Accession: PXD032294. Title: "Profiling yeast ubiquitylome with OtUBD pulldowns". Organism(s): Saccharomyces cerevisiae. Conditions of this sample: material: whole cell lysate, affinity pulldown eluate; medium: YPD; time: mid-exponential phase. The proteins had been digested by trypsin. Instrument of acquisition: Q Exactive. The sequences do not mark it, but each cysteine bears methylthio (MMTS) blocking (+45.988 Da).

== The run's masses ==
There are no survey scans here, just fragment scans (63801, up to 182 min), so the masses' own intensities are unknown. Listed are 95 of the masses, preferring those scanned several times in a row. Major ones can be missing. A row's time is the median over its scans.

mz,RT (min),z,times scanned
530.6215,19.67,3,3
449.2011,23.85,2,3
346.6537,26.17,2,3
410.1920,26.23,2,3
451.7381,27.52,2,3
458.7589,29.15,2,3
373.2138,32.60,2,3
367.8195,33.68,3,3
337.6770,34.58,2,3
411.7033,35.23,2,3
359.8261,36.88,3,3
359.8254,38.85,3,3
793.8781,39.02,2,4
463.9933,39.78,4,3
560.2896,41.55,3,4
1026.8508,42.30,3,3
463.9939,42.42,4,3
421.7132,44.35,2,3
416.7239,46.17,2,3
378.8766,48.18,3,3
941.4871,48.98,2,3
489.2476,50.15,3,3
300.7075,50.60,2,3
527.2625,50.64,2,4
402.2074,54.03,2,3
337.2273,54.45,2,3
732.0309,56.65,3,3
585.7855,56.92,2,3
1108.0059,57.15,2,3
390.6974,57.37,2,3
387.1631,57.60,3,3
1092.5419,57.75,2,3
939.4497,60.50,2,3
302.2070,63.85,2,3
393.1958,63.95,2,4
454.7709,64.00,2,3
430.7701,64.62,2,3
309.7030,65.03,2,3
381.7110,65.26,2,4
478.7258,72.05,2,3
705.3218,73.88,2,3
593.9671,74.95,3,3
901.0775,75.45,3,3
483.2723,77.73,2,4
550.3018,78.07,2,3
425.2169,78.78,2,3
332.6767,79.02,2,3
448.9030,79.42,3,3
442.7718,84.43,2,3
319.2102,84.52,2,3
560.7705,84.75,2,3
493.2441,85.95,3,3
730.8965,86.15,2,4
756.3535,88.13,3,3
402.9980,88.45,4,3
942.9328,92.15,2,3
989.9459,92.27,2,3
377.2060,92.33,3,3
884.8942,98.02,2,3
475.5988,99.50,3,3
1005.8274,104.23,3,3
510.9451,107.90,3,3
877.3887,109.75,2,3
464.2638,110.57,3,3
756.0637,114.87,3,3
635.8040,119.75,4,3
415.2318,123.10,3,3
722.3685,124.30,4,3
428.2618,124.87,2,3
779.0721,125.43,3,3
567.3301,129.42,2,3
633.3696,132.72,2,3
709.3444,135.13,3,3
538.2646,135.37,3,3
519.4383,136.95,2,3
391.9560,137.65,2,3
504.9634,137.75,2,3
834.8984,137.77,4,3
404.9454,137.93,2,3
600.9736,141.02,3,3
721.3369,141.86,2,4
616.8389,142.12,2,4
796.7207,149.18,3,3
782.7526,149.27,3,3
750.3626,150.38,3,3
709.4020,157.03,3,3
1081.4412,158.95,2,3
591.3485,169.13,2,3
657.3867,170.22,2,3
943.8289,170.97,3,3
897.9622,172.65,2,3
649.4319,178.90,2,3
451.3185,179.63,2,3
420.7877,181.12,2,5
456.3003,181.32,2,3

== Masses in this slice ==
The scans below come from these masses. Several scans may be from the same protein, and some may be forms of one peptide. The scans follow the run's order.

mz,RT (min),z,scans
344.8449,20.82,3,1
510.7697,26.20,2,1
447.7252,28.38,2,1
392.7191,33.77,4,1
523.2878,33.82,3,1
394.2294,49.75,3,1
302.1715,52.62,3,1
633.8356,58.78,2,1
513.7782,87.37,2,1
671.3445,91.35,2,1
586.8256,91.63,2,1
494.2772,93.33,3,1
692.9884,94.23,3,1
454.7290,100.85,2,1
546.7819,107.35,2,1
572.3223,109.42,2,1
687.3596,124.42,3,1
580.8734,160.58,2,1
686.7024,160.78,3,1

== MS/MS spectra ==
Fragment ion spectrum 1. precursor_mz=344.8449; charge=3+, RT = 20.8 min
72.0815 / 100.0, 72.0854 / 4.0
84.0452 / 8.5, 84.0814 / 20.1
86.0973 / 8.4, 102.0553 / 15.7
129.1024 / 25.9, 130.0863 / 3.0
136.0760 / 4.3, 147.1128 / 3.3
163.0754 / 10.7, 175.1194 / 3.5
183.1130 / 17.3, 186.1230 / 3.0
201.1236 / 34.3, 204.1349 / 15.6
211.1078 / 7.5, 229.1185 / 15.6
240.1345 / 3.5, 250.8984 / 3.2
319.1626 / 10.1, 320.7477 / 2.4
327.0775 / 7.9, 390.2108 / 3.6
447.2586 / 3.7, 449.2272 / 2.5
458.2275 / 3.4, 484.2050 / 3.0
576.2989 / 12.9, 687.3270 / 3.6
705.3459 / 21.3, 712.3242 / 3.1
Peak assignments:
147.1128,y1 +K
204.1349,y2 +G
319.1626,y3 +D
447.2586,y4 +K
576.2989,y5 +E
705.3459,y6 +E
229.1185,b2 +VE
129.1024,y1-H2O
130.0863,y1-NH3
186.1230,y2-H2O
687.3270,y6-H2O
458.2275,y8-H2O++
211.1078,b2-H2O
201.1236,a2
72.0815,imm. V
84.0452,imm. E-H2O
84.0814,imm. K-NH3
102.0553,imm. E
Assignment: VEVEEKDGK
Certainty: 0.99
Alternatives: nothing close
From: Protein TMA108 (TMA108, P40462)

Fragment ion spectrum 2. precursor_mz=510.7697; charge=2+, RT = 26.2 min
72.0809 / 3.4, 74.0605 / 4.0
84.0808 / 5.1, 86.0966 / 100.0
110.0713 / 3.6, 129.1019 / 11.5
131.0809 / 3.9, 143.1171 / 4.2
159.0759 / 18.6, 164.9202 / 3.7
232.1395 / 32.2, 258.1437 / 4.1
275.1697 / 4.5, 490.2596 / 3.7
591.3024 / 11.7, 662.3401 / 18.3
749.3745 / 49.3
Peak assignments:
275.1697,y2 +QK
490.2596,y4 +SQ
591.3024,y5 +T
662.3401,y6 +A
749.3745,y7 +S
159.0759,b2 +TG
129.1019,y1-H2O
258.1437,y2-NH3
74.0605,a1
131.0809,a2
84.0808,imm. K-NH3
86.0966,imm. L/I
Assignment: TGISATSQQK
Certainty: 0.99
Alternatives: nothing close
From: Ras-related protein RSR1 (RSR1, P13856)

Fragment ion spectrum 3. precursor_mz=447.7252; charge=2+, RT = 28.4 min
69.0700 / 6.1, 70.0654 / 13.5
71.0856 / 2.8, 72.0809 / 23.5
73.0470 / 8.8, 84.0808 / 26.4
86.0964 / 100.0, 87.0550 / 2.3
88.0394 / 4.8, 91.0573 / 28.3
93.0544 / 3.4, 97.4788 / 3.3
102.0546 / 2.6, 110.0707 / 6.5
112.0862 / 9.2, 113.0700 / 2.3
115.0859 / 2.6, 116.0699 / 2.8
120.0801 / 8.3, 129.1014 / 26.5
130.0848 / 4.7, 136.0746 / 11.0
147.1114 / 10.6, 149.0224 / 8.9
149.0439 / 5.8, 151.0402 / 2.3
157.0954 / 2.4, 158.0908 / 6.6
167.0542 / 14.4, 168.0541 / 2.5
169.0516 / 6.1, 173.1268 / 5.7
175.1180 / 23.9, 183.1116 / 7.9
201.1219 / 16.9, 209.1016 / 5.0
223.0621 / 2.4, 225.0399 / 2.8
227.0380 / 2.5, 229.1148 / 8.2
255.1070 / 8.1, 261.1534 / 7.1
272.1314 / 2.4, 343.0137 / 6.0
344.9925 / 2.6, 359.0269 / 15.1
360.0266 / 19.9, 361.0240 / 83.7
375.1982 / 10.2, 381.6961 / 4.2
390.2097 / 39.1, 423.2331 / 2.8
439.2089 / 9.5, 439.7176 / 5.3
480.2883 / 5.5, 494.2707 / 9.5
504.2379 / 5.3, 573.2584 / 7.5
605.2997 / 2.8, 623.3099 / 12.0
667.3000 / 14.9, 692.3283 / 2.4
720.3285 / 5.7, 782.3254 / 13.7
Peak assignments:
175.1180,y1 +R
423.2331,y3 +TF
494.2707,y4 +A
623.3099,y5 +E
390.2097,y6++ +R
272.1314,b2 +DR
573.2584,b5 +EAT
720.3285,b6 +F
158.0908,y1-NH3
605.2997,y5-H2O
381.6961,y6-NH3++
255.1070,b2-NH3
88.0394,a1
692.3283,a6
439.2089,precursor-NH3++
102.0546,imm. E
112.0862,imm. R-NH3
120.0801,imm. F
Assignment: DREATFR
Certainty: 0.99
Alternatives: nothing close
From: Protein ERP1 (ERP1, Q05359)
Looks chimeric with: IDYENNK/2 at m/z 448.21, with y1 147.1114, b2 229.1148, y2 261.1534, y3 375.1982, y4 504.2379, y5 667.3000, y6 782.3254

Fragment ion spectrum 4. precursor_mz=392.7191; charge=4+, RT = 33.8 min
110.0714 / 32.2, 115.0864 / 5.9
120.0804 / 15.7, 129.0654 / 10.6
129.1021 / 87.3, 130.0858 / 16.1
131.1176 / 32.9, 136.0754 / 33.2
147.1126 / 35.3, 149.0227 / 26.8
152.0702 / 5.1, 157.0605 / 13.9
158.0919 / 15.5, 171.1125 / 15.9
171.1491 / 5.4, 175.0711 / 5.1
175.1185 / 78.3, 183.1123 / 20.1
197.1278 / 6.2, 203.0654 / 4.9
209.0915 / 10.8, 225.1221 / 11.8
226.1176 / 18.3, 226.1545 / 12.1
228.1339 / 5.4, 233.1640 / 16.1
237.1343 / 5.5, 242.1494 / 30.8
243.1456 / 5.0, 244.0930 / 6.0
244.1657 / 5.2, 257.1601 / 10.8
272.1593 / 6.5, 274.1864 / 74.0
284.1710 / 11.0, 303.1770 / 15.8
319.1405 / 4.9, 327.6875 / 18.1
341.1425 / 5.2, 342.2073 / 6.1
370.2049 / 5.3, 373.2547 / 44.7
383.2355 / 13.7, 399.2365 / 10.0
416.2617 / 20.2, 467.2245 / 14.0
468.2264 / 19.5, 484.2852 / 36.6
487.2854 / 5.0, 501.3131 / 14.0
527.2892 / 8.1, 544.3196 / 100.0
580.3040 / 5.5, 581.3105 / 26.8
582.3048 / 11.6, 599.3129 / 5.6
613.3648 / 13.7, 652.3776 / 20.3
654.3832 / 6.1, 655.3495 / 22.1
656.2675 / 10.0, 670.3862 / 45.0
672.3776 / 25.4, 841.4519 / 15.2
Peak assignments:
175.1185,y1 +R
274.1864,y2 +V
373.2547,y3 +V
501.3131,y4 +Q
841.4519,y7 +PQD
228.1339,b2 +LN
599.3129,b5 +KNE
158.0919,y1-NH3
257.1601,y2-NH3
484.2852,y4-NH3
341.1425,internal PQD
Assignment: LNKNEKPQDQVVR
Certainty: 0.99
Alternatives: nothing close
From: Protein TMA108 (TMA108, P40462)

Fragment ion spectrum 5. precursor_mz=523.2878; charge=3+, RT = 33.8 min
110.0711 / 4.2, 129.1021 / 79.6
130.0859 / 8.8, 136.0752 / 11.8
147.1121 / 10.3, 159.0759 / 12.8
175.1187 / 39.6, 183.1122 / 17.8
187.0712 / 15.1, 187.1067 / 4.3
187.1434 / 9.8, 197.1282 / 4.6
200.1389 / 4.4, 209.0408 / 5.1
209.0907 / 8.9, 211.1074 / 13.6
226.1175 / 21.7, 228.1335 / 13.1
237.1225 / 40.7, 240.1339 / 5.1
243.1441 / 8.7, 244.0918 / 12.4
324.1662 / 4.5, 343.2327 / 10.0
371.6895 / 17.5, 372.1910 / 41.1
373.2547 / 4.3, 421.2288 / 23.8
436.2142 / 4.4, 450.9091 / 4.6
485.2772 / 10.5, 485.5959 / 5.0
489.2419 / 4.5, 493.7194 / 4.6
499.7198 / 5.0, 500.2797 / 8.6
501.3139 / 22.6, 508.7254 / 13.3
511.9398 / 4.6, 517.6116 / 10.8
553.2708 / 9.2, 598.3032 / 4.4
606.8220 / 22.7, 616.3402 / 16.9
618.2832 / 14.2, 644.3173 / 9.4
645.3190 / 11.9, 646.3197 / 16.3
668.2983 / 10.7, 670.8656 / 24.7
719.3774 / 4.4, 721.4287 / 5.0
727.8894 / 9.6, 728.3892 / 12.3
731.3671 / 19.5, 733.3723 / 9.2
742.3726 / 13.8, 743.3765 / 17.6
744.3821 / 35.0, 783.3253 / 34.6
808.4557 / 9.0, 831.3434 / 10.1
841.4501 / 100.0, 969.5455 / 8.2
Same neutral mass as scan 4, at another charge and at about the same time. Shared peaks include that scan's b2, y1, y3, y4 and y7.
Peak assignments:
175.1187,y1 +R
373.2547,y3 +VV
501.3139,y4 +Q
616.3402,y5 +D
841.4501,y7 +PQ
421.2288,y7++
969.5455,y8 +K
485.2772,y8++
606.8220,y10++ +NE
670.8656,y11++ +K
727.8894,y12++ +N
485.5959,y12+++
228.1335,b2 +LN
598.3032,b10++
719.3774,y12-NH3++
211.1074,b2-NH3
200.1389,a2
517.6116,precursor-NH3+++
500.2797,internal KNEK
728.3892,y12++ iso1
Assignment: LNKNEKPQDQVVR
Certainty: 0.99
Alternatives: nothing close
From: Protein TMA108 (TMA108, P40462)

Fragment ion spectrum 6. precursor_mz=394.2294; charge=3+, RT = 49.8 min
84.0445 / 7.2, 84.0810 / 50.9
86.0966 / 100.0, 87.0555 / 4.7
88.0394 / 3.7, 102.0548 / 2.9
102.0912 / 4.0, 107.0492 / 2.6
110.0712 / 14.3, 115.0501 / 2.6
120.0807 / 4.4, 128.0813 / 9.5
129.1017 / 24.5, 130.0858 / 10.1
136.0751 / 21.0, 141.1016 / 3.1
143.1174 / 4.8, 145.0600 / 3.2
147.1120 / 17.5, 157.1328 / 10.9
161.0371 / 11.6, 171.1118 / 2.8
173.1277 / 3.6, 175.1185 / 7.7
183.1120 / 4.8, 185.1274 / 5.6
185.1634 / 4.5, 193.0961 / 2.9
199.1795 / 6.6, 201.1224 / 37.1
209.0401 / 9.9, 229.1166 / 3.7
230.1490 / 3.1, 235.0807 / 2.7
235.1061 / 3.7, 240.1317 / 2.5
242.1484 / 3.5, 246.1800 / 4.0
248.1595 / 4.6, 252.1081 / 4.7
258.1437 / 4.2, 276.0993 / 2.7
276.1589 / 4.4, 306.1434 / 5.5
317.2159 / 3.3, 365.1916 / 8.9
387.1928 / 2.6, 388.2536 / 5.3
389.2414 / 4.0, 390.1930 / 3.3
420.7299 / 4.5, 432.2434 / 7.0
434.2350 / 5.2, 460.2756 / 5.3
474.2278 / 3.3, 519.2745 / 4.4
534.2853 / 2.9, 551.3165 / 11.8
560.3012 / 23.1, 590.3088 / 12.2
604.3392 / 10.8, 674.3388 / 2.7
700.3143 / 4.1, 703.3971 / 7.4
Peak assignments:
147.1120,y1 +K
248.1595,y2 +T
432.2434,y4 +PS
519.2745,y5 +S
590.3088,y6 +A
703.3971,y7 +I
420.7299,y8++ +H
129.1017,y1-H2O
130.0858,y1-NH3
230.1490,y2-H2O
199.1795,a2
365.1916,internal LNH
84.0810,imm. K-NH3
86.0966,imm. L/I
87.0555,imm. N
110.0712,imm. H
Assignment: ILNHIASPSTK
Certainty: 0.99
Alternatives: nothing close
From: Protein TMA108 (TMA108, P40462)

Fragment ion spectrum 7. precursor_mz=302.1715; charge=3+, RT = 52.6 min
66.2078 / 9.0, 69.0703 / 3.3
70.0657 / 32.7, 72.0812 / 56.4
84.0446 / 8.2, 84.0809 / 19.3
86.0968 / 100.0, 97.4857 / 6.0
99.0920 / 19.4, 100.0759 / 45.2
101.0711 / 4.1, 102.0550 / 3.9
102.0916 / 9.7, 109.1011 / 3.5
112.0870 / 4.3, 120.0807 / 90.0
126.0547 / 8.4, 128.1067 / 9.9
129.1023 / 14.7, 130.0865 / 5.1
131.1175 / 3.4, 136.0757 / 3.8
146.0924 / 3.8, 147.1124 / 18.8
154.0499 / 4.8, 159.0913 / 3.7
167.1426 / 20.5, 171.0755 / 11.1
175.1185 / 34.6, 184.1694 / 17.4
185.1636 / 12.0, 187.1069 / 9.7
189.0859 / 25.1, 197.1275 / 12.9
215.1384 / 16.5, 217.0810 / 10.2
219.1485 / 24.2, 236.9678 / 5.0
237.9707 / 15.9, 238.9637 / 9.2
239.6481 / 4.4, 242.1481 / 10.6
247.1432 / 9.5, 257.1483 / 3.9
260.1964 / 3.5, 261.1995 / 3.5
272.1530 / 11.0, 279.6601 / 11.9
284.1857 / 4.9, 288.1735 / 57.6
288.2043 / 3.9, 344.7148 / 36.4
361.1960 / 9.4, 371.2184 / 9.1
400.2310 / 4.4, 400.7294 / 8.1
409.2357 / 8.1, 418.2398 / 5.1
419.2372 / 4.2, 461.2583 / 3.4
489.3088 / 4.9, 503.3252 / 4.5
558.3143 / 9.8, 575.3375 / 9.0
Peak assignments:
175.1185,y1 +R
239.6481,y3++ +FR
575.3375,y4 +P
288.1735,y4++
344.7148,y5++ +I
409.2357,y6++ +E
217.0810,b2 +SE
461.2583,y3-NH3
558.3143,y4-NH3
279.6601,y4-NH3++
400.2310,y6-H2O++
189.0859,a2
70.0657,imm. P
84.0446,imm. E-H2O
86.0968,imm. L/I
102.0550,imm. E
112.0870,imm. R-NH3
120.0807,imm. F
Assignment: SEIPFRR
Certainty: 0.99
Alternatives: nothing close
From: E3 ubiquitin-protein ligase listerin (RKR1, Q04781)

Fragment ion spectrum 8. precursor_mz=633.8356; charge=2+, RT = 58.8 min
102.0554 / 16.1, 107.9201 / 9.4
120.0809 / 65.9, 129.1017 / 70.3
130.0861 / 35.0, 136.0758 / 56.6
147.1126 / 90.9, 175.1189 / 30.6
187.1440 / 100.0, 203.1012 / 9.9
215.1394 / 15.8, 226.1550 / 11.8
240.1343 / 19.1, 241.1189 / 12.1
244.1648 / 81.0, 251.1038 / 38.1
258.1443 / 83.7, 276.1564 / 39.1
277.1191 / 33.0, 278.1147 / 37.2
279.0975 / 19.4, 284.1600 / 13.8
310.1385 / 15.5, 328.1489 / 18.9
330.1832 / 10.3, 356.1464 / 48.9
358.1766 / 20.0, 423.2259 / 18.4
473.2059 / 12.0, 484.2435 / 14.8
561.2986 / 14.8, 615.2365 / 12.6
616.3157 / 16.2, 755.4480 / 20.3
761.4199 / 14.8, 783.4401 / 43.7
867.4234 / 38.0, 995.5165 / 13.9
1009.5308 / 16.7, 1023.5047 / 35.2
Peak assignments: no assignments
Assignment: no peptide assigned

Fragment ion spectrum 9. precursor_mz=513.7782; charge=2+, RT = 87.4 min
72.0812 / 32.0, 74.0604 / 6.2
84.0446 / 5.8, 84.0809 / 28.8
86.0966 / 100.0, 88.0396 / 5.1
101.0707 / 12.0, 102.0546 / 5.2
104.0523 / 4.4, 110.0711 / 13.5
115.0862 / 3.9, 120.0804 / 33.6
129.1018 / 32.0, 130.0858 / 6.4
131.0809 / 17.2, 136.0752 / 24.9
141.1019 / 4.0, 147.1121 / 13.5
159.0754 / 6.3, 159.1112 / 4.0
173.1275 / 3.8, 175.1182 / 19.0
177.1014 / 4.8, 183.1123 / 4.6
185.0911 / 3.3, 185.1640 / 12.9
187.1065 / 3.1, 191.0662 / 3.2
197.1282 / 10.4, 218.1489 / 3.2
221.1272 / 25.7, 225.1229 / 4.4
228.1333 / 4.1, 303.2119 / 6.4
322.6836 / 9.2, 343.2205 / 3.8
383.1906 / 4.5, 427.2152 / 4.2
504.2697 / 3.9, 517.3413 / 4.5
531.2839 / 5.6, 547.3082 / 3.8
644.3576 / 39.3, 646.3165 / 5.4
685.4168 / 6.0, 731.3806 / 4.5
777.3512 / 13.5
Peak assignments:
147.1121,y1 +K
218.1489,y2 +A
547.3082,y5 +ESI
644.3576,y6 +P
322.6836,y6++
731.3806,y7 +S
225.1229,b2 +[-17.0265]-QL
383.1906,b4 +AS
129.1018,y1-H2O
130.0858,y1-NH3
84.0446,a1
197.1282,a2
427.2152,internal PESI
84.0809,imm. K-NH3
86.0966,imm. L/I
101.0707,imm. Q
102.0546,imm. E
Assignment: [-17.0265]-QLASPESIAK
Certainty: 0.99
Alternatives: nothing close
From: SIT4-associating protein SAP155 (SAP155, P43612)

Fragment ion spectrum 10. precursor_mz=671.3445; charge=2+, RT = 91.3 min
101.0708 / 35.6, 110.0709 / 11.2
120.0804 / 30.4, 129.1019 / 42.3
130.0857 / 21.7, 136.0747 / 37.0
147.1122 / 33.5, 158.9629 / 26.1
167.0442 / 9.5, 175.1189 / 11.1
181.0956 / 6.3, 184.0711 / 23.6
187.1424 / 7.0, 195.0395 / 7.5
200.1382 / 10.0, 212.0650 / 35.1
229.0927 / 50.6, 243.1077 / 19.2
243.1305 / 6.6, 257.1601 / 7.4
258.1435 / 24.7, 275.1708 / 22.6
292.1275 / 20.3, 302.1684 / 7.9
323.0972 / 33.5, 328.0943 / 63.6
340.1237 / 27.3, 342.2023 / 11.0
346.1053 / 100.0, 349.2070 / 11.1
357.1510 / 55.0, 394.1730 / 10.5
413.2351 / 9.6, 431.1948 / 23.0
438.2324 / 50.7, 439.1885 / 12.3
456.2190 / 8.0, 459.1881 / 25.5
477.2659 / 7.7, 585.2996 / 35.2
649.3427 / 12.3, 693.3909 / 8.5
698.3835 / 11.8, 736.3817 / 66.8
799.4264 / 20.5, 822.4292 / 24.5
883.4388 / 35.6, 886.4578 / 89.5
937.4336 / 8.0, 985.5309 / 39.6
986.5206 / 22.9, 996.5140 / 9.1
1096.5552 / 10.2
Peak assignments:
147.1122,y1 +K
275.1708,y2 +Q
438.2324,y3 +Y
585.2996,y4 +F
698.3835,y5 +L
799.4264,y6 +T
886.4578,y7 +S
985.5309,y8 +V
229.0927,b2 +NN
357.1510,b3 +Q
456.2190,b4 +V
129.1019,y1-H2O
130.0857,y1-NH3
257.1601,y2-H2O
258.1435,y2-NH3
1096.5552,y9-NH3
212.0650,b2-NH3
340.1237,b3-NH3
439.1885,b4-NH3
243.1077,internal NQ
292.1275,internal YQ
302.1684,internal STL
101.0708,imm. Q
120.0804,imm. F
136.0747,imm. Y
Assignment: NNQVSTLFYQK
Certainty: 0.99
Alternatives: nothing close
From: E3 ubiquitin-protein ligase listerin (RKR1, Q04781)

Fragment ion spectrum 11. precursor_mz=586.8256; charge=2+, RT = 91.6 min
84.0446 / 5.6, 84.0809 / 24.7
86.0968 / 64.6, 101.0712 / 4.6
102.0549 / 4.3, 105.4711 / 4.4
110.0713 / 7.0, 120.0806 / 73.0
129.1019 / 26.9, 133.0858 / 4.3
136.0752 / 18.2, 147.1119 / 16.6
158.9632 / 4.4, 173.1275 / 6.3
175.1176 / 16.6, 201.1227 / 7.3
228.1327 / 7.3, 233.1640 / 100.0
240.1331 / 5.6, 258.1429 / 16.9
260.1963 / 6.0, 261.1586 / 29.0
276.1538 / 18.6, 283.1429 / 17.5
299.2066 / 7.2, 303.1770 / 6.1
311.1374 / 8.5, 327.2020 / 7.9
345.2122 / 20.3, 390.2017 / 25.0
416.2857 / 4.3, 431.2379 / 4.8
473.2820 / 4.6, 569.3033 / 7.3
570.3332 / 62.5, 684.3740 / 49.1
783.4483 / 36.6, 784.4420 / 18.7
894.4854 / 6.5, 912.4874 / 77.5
Peak assignments:
175.1176,y1 +R
303.1770,y3 +AG
473.2820,y5 +GI
570.3332,y6 +P
684.3740,y7 +N
783.4483,y8 +V
912.4874,y9 +E
261.1586,b2 +FI
390.2017,b3 +E
894.4854,y9-H2O
233.1640,a2
84.0446,imm. E-H2O
86.0968,imm. L/I
102.0549,imm. E
120.0806,imm. F
Assignment: FIEVNPGIAGR
Certainty: 0.99
Alternatives: nothing close
From: V-type proton ATPase subunit a, Golgi isoform (STV1, P37296)

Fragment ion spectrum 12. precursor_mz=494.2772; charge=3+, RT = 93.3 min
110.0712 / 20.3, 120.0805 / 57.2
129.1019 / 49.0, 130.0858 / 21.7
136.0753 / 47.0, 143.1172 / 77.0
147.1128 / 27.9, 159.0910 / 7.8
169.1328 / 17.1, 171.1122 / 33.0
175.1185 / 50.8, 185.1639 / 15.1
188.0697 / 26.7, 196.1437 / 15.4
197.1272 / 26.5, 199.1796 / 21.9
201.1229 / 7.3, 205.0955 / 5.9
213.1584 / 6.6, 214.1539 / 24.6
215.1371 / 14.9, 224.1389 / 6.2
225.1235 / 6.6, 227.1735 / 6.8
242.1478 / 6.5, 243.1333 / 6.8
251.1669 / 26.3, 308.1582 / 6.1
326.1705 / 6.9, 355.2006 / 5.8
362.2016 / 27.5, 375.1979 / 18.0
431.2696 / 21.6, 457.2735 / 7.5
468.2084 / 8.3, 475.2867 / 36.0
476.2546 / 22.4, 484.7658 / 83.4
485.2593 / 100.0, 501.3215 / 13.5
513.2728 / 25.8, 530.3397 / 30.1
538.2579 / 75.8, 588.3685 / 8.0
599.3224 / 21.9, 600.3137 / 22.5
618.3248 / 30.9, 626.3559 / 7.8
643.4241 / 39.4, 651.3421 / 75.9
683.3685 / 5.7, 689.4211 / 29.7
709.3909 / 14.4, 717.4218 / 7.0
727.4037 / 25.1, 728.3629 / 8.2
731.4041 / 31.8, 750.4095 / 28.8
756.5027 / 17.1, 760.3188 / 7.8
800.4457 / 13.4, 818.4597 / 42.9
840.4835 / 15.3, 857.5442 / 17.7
Peak assignments: no assignments
Assignment: unidentified

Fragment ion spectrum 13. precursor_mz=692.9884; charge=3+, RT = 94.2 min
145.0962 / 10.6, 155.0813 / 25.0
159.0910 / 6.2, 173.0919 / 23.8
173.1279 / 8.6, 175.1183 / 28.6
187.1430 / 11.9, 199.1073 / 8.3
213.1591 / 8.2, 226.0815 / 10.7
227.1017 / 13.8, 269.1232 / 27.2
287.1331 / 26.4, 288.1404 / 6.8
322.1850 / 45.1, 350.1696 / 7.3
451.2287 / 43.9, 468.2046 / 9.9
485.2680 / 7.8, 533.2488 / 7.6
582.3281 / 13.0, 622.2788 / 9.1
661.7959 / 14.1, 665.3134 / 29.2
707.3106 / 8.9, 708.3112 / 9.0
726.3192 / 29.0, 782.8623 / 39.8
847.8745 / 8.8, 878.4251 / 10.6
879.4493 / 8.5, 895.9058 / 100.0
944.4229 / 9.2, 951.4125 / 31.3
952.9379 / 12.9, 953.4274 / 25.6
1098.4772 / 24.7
Peak assignments:
175.1183,y1 +R
322.1850,y2 +F
451.2287,y3 +E
665.3134,y5 +VD
533.2488,y8++ +ERD
661.7959,y10++ +QE
726.3192,y11++ +E
782.8623,y12++ +I
895.9058,y14++ +PE
952.9379,y15++ +N
173.0919,b2 +AT
287.1331,b3 +N
944.4229,y15-NH3++
155.0813,b2-H2O
269.1232,b3-H2O
145.0962,a2
199.1073,internal PE-CO
227.1017,internal PE
Assignment: ATNPEIEQEERDVDEFR
Certainty: 0.99
Alternatives: nothing close
From: V-type proton ATPase subunit a, Golgi isoform (STV1, P37296)

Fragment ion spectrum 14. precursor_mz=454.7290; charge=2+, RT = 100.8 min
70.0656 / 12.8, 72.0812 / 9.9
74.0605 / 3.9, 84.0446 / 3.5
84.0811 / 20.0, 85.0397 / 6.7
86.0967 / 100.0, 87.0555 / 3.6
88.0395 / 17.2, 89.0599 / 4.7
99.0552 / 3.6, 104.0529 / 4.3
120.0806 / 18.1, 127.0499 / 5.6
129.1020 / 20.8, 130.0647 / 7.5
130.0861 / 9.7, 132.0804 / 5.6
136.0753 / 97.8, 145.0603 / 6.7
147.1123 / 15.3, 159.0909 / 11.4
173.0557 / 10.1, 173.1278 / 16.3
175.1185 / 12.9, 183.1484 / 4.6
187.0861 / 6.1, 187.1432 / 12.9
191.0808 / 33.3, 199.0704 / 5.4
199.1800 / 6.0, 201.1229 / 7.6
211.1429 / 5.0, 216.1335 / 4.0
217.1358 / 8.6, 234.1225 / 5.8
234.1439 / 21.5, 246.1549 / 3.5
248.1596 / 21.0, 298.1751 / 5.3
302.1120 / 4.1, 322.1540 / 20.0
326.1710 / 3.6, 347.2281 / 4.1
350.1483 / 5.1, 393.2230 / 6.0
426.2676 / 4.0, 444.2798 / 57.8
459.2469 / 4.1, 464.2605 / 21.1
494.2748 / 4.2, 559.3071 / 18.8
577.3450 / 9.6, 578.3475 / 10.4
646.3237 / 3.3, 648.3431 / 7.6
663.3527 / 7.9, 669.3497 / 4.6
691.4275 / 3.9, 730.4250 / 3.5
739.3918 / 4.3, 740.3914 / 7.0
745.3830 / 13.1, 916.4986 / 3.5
Peak assignments:
147.1123,y1 +K
234.1439,y2 +S
347.2281,y3 +L
444.2798,y4 +P
559.3071,y5 +D
745.3830,y6 +W
350.1483,b2 +YW
129.1020,y1-H2O
130.0861,y1-NH3
216.1335,y2-H2O
426.2676,y4-H2O
322.1540,a2
173.1278,internal LS-CO
183.1484,internal PL-CO
201.1229,internal LS
211.1429,internal PL
298.1751,internal PLS
302.1120,internal WD
326.1710,internal DPL
70.0656,imm. P
84.0811,imm. K-NH3
86.0967,imm. L/I
88.0395,imm. D
136.0753,imm. Y
159.0909,imm. W
Assignment: YWDPLSK
Certainty: 0.99
Alternatives: nothing close
From: Protein TMA108 (TMA108, P40462)

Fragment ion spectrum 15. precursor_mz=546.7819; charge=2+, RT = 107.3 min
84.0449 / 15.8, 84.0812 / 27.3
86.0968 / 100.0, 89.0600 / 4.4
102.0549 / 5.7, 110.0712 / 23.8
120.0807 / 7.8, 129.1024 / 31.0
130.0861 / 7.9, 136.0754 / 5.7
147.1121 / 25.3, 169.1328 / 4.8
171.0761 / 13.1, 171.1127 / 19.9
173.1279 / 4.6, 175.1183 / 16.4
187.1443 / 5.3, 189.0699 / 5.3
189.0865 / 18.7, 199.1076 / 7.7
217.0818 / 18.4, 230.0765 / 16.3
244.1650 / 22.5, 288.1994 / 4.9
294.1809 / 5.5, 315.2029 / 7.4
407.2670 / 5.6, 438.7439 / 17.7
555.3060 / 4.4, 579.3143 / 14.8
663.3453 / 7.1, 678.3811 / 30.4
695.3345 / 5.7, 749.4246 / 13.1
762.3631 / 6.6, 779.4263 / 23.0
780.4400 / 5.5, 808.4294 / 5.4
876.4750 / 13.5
Peak assignments:
147.1121,y1 +K
294.1809,y2 +F
407.2670,y3 +L
579.3143,y5 +GD
678.3811,y6 +V
779.4263,y7 +T
876.4750,y8 +P
438.7439,y8++
217.0818,b2 +TD
129.1024,y1-H2O
130.0861,y1-NH3
189.0865,a2
171.1127,internal PT-CO
199.1076,internal PT
84.0812,imm. K-NH3
86.0968,imm. L/I
120.0807,imm. F
Assignment: TDPTVGDLFK
Certainty: 0.99
Alternatives: nothing close
From: SIT4-associating protein SAP155 (SAP155, P43612)

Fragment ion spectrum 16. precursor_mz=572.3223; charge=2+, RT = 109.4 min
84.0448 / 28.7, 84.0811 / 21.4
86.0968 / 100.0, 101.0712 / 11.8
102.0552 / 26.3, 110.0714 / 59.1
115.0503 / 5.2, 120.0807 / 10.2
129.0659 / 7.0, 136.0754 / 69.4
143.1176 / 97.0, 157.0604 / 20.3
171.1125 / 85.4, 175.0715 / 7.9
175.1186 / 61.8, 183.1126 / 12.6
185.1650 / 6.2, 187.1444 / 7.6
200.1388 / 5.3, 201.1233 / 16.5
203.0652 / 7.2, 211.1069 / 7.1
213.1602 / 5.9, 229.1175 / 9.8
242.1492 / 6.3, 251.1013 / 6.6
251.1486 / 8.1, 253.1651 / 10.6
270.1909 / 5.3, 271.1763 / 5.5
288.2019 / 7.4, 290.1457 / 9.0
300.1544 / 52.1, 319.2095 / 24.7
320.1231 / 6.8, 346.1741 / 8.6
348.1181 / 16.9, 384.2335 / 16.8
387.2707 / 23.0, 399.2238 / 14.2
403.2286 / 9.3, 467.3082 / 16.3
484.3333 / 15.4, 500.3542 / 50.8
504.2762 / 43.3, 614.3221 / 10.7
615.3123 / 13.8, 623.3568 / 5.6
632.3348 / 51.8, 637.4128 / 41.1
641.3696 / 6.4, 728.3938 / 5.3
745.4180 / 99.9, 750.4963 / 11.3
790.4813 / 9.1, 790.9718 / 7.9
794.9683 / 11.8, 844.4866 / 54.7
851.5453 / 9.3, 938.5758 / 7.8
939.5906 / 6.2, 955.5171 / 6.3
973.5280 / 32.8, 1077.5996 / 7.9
Peak assignments:
175.1186,y1 +R
290.1457,y2 +D
403.2286,y3 +I
504.2762,y4 +T
632.3348,y5 +Q
745.4180,y6 +L
844.4866,y7 +V
973.5280,y8 +E
171.1125,b2 +GL
300.1544,b3 +E
399.2238,b4 +V
614.3221,y5-H2O
615.3123,y5-NH3
728.3938,y6-NH3
955.5171,y8-H2O
143.1176,a2
185.1650,internal VL-CO
201.1233,internal EV-CO
211.1069,internal EV-H2O
213.1602,internal VL
229.1175,internal EV
242.1492,internal LQ
84.0448,imm. E-H2O
86.0968,imm. L/I
101.0712,imm. Q
102.0552,imm. E
Assignment: GLEVLQTIDR
Certainty: 0.99
Alternatives: nothing close
From: Protein TMA108 (TMA108, P40462)

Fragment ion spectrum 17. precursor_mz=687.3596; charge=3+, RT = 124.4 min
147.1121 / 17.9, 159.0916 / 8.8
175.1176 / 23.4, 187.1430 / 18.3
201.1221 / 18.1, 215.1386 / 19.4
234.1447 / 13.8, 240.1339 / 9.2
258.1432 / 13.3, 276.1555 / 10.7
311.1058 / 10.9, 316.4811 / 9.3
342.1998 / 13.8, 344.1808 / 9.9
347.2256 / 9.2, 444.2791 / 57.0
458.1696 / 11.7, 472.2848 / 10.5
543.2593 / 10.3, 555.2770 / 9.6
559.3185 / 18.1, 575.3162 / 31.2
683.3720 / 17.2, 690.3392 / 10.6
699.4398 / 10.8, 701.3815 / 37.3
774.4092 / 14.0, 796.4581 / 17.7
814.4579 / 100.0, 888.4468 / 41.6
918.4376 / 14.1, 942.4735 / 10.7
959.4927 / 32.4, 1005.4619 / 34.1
Peak assignments:
147.1121,y1 +K
276.1555,y2 +E
575.3162,y4 +WL
690.3392,y5 +D
918.4376,y7 +NN
1005.4619,y8 +S
701.3815,b6
814.4579,b7 +L
258.1432,y2-H2O
683.3720,b6-H2O
796.4581,b7-H2O
187.1430,internal LT-CO
215.1386,internal LT
344.1808,internal ELT
159.0916,imm. W
Assignment: KTQELTLLQSNNDWLEK
Certainty: 0.99
Alternatives: nothing close
From: Protein MLP1 (MLP1, Q02455)

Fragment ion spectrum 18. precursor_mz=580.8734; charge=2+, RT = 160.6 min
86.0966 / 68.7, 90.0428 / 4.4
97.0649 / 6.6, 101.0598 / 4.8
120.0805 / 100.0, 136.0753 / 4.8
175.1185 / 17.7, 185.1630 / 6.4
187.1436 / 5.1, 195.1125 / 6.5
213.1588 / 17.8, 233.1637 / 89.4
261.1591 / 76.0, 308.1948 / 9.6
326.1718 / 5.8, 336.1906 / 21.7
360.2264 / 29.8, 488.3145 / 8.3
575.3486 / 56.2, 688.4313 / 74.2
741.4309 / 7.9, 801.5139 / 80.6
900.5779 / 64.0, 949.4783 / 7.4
Peak assignments:
900.5779,y8
261.1591,b2 +LF
233.1637,a2
86.0966,imm. L/I
120.0805,imm. F
Assignment: LFKLSLQLAK
Certainty: 0.60
Alternatives: nothing close
From: E3 ubiquitin-protein ligase listerin (RKR1, Q04781), if the peptide is right

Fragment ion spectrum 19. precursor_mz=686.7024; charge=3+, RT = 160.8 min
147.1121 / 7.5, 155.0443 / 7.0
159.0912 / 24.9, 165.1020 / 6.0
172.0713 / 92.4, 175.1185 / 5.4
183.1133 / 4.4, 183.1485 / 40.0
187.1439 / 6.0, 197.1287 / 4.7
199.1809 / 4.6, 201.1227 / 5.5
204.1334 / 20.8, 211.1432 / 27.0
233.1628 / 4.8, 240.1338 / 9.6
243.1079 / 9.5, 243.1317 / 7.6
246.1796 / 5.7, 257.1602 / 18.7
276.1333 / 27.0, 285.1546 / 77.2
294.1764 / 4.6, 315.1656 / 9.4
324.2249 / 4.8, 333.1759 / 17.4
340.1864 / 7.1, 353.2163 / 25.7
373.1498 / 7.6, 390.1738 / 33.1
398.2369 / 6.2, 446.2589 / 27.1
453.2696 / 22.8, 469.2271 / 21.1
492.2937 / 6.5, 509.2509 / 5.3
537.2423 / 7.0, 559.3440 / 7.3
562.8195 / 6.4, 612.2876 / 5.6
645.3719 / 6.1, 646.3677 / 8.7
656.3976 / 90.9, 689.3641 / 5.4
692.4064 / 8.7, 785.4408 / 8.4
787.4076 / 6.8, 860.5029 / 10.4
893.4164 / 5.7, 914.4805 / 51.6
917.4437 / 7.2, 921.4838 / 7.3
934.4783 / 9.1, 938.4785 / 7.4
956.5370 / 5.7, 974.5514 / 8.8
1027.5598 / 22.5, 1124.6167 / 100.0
Peak assignments:
147.1121,y1 +K
204.1334,y2 +G
333.1759,y3 +E
446.2589,y4 +L
559.3440,y5 +L
656.3976,y6 +P
785.4408,y7 +E
914.4805,y8 +E
1027.5598,y9 +I
1124.6167,y10 +P
172.0713,b2 +GN
285.1546,b3 +L
398.2369,b4 +I
787.4076,b7 +FQN
934.4783,b8 +F
315.1656,y3-H2O
155.0443,b2-NH3
917.4437,b8-NH3
257.1602,a3
183.1485,internal PI-CO
211.1432,internal PI
243.1079,internal QN
243.1317,internal IE
276.1333,internal FQ
324.2249,internal PLL
340.1864,internal PIE
390.1738,internal FQN
453.2696,internal EPLL
469.2271,internal PIEE
537.2423,internal FQNF
Assignment: GNLIFQNFPIEEPLLEGK
Certainty: 0.99
Alternatives: nothing close
From: V-type proton ATPase subunit a, Golgi isoform (STV1, P37296)

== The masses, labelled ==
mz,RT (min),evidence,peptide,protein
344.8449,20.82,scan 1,VEVEEKDGK,TMA108
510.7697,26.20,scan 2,TGISATSQQK,RSR1
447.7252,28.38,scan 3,DREATFR,ERP1
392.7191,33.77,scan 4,LNKNEKPQDQVVR,TMA108
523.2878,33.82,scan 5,LNKNEKPQDQVVR,TMA108
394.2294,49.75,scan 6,ILNHIASPSTK,TMA108
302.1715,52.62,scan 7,SEIPFRR,RKR1
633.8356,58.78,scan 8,unlabelled,-
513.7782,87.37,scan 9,[-17.0265]-QLASPESIAK,SAP155
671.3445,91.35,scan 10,NNQVSTLFYQK,RKR1
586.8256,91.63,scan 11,FIEVNPGIAGR,STV1
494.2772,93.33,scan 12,unlabelled,-
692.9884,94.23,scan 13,ATNPEIEQEERDVDEFR,STV1
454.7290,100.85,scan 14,YWDPLSK,TMA108
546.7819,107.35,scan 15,TDPTVGDLFK,SAP155
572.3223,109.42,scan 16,GLEVLQTIDR,TMA108
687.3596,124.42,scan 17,KTQELTLLQSNNDWLEK,MLP1
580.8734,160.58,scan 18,LFKLSLQLAK (uncertain),"RKR1, if the peptide is right"
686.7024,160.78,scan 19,GNLIFQNFPIEEPLLEGK,STV1

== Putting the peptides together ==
- Scans 1, 4, 5, 6, 14 and 16: 5 peptides of Protein TMA108 (TMA108, P40462). These scans cover residues 497-505, 629-639, 644-660 and 839-851 of its 946 residues.
- Scans 7 and 10: 2 peptides of E3 ubiquitin-protein ligase listerin (RKR1, Q04781). These scans cover residues 1144-1154 and 1556-1562 of its 1562 residues. Scan 18 may belong here too.
- Scans 9 and 15: 2 peptides of SIT4-associating protein SAP155 (SAP155, P43612). These scans cover residues 446-455 and 668-677 of its 1002 residues.
- Scans 11, 13 and 19: 3 peptides of V-type proton ATPase subunit a, Golgi isoform (STV1, P37296). These scans cover residues 160-187 and 262-279 of its 890 residues.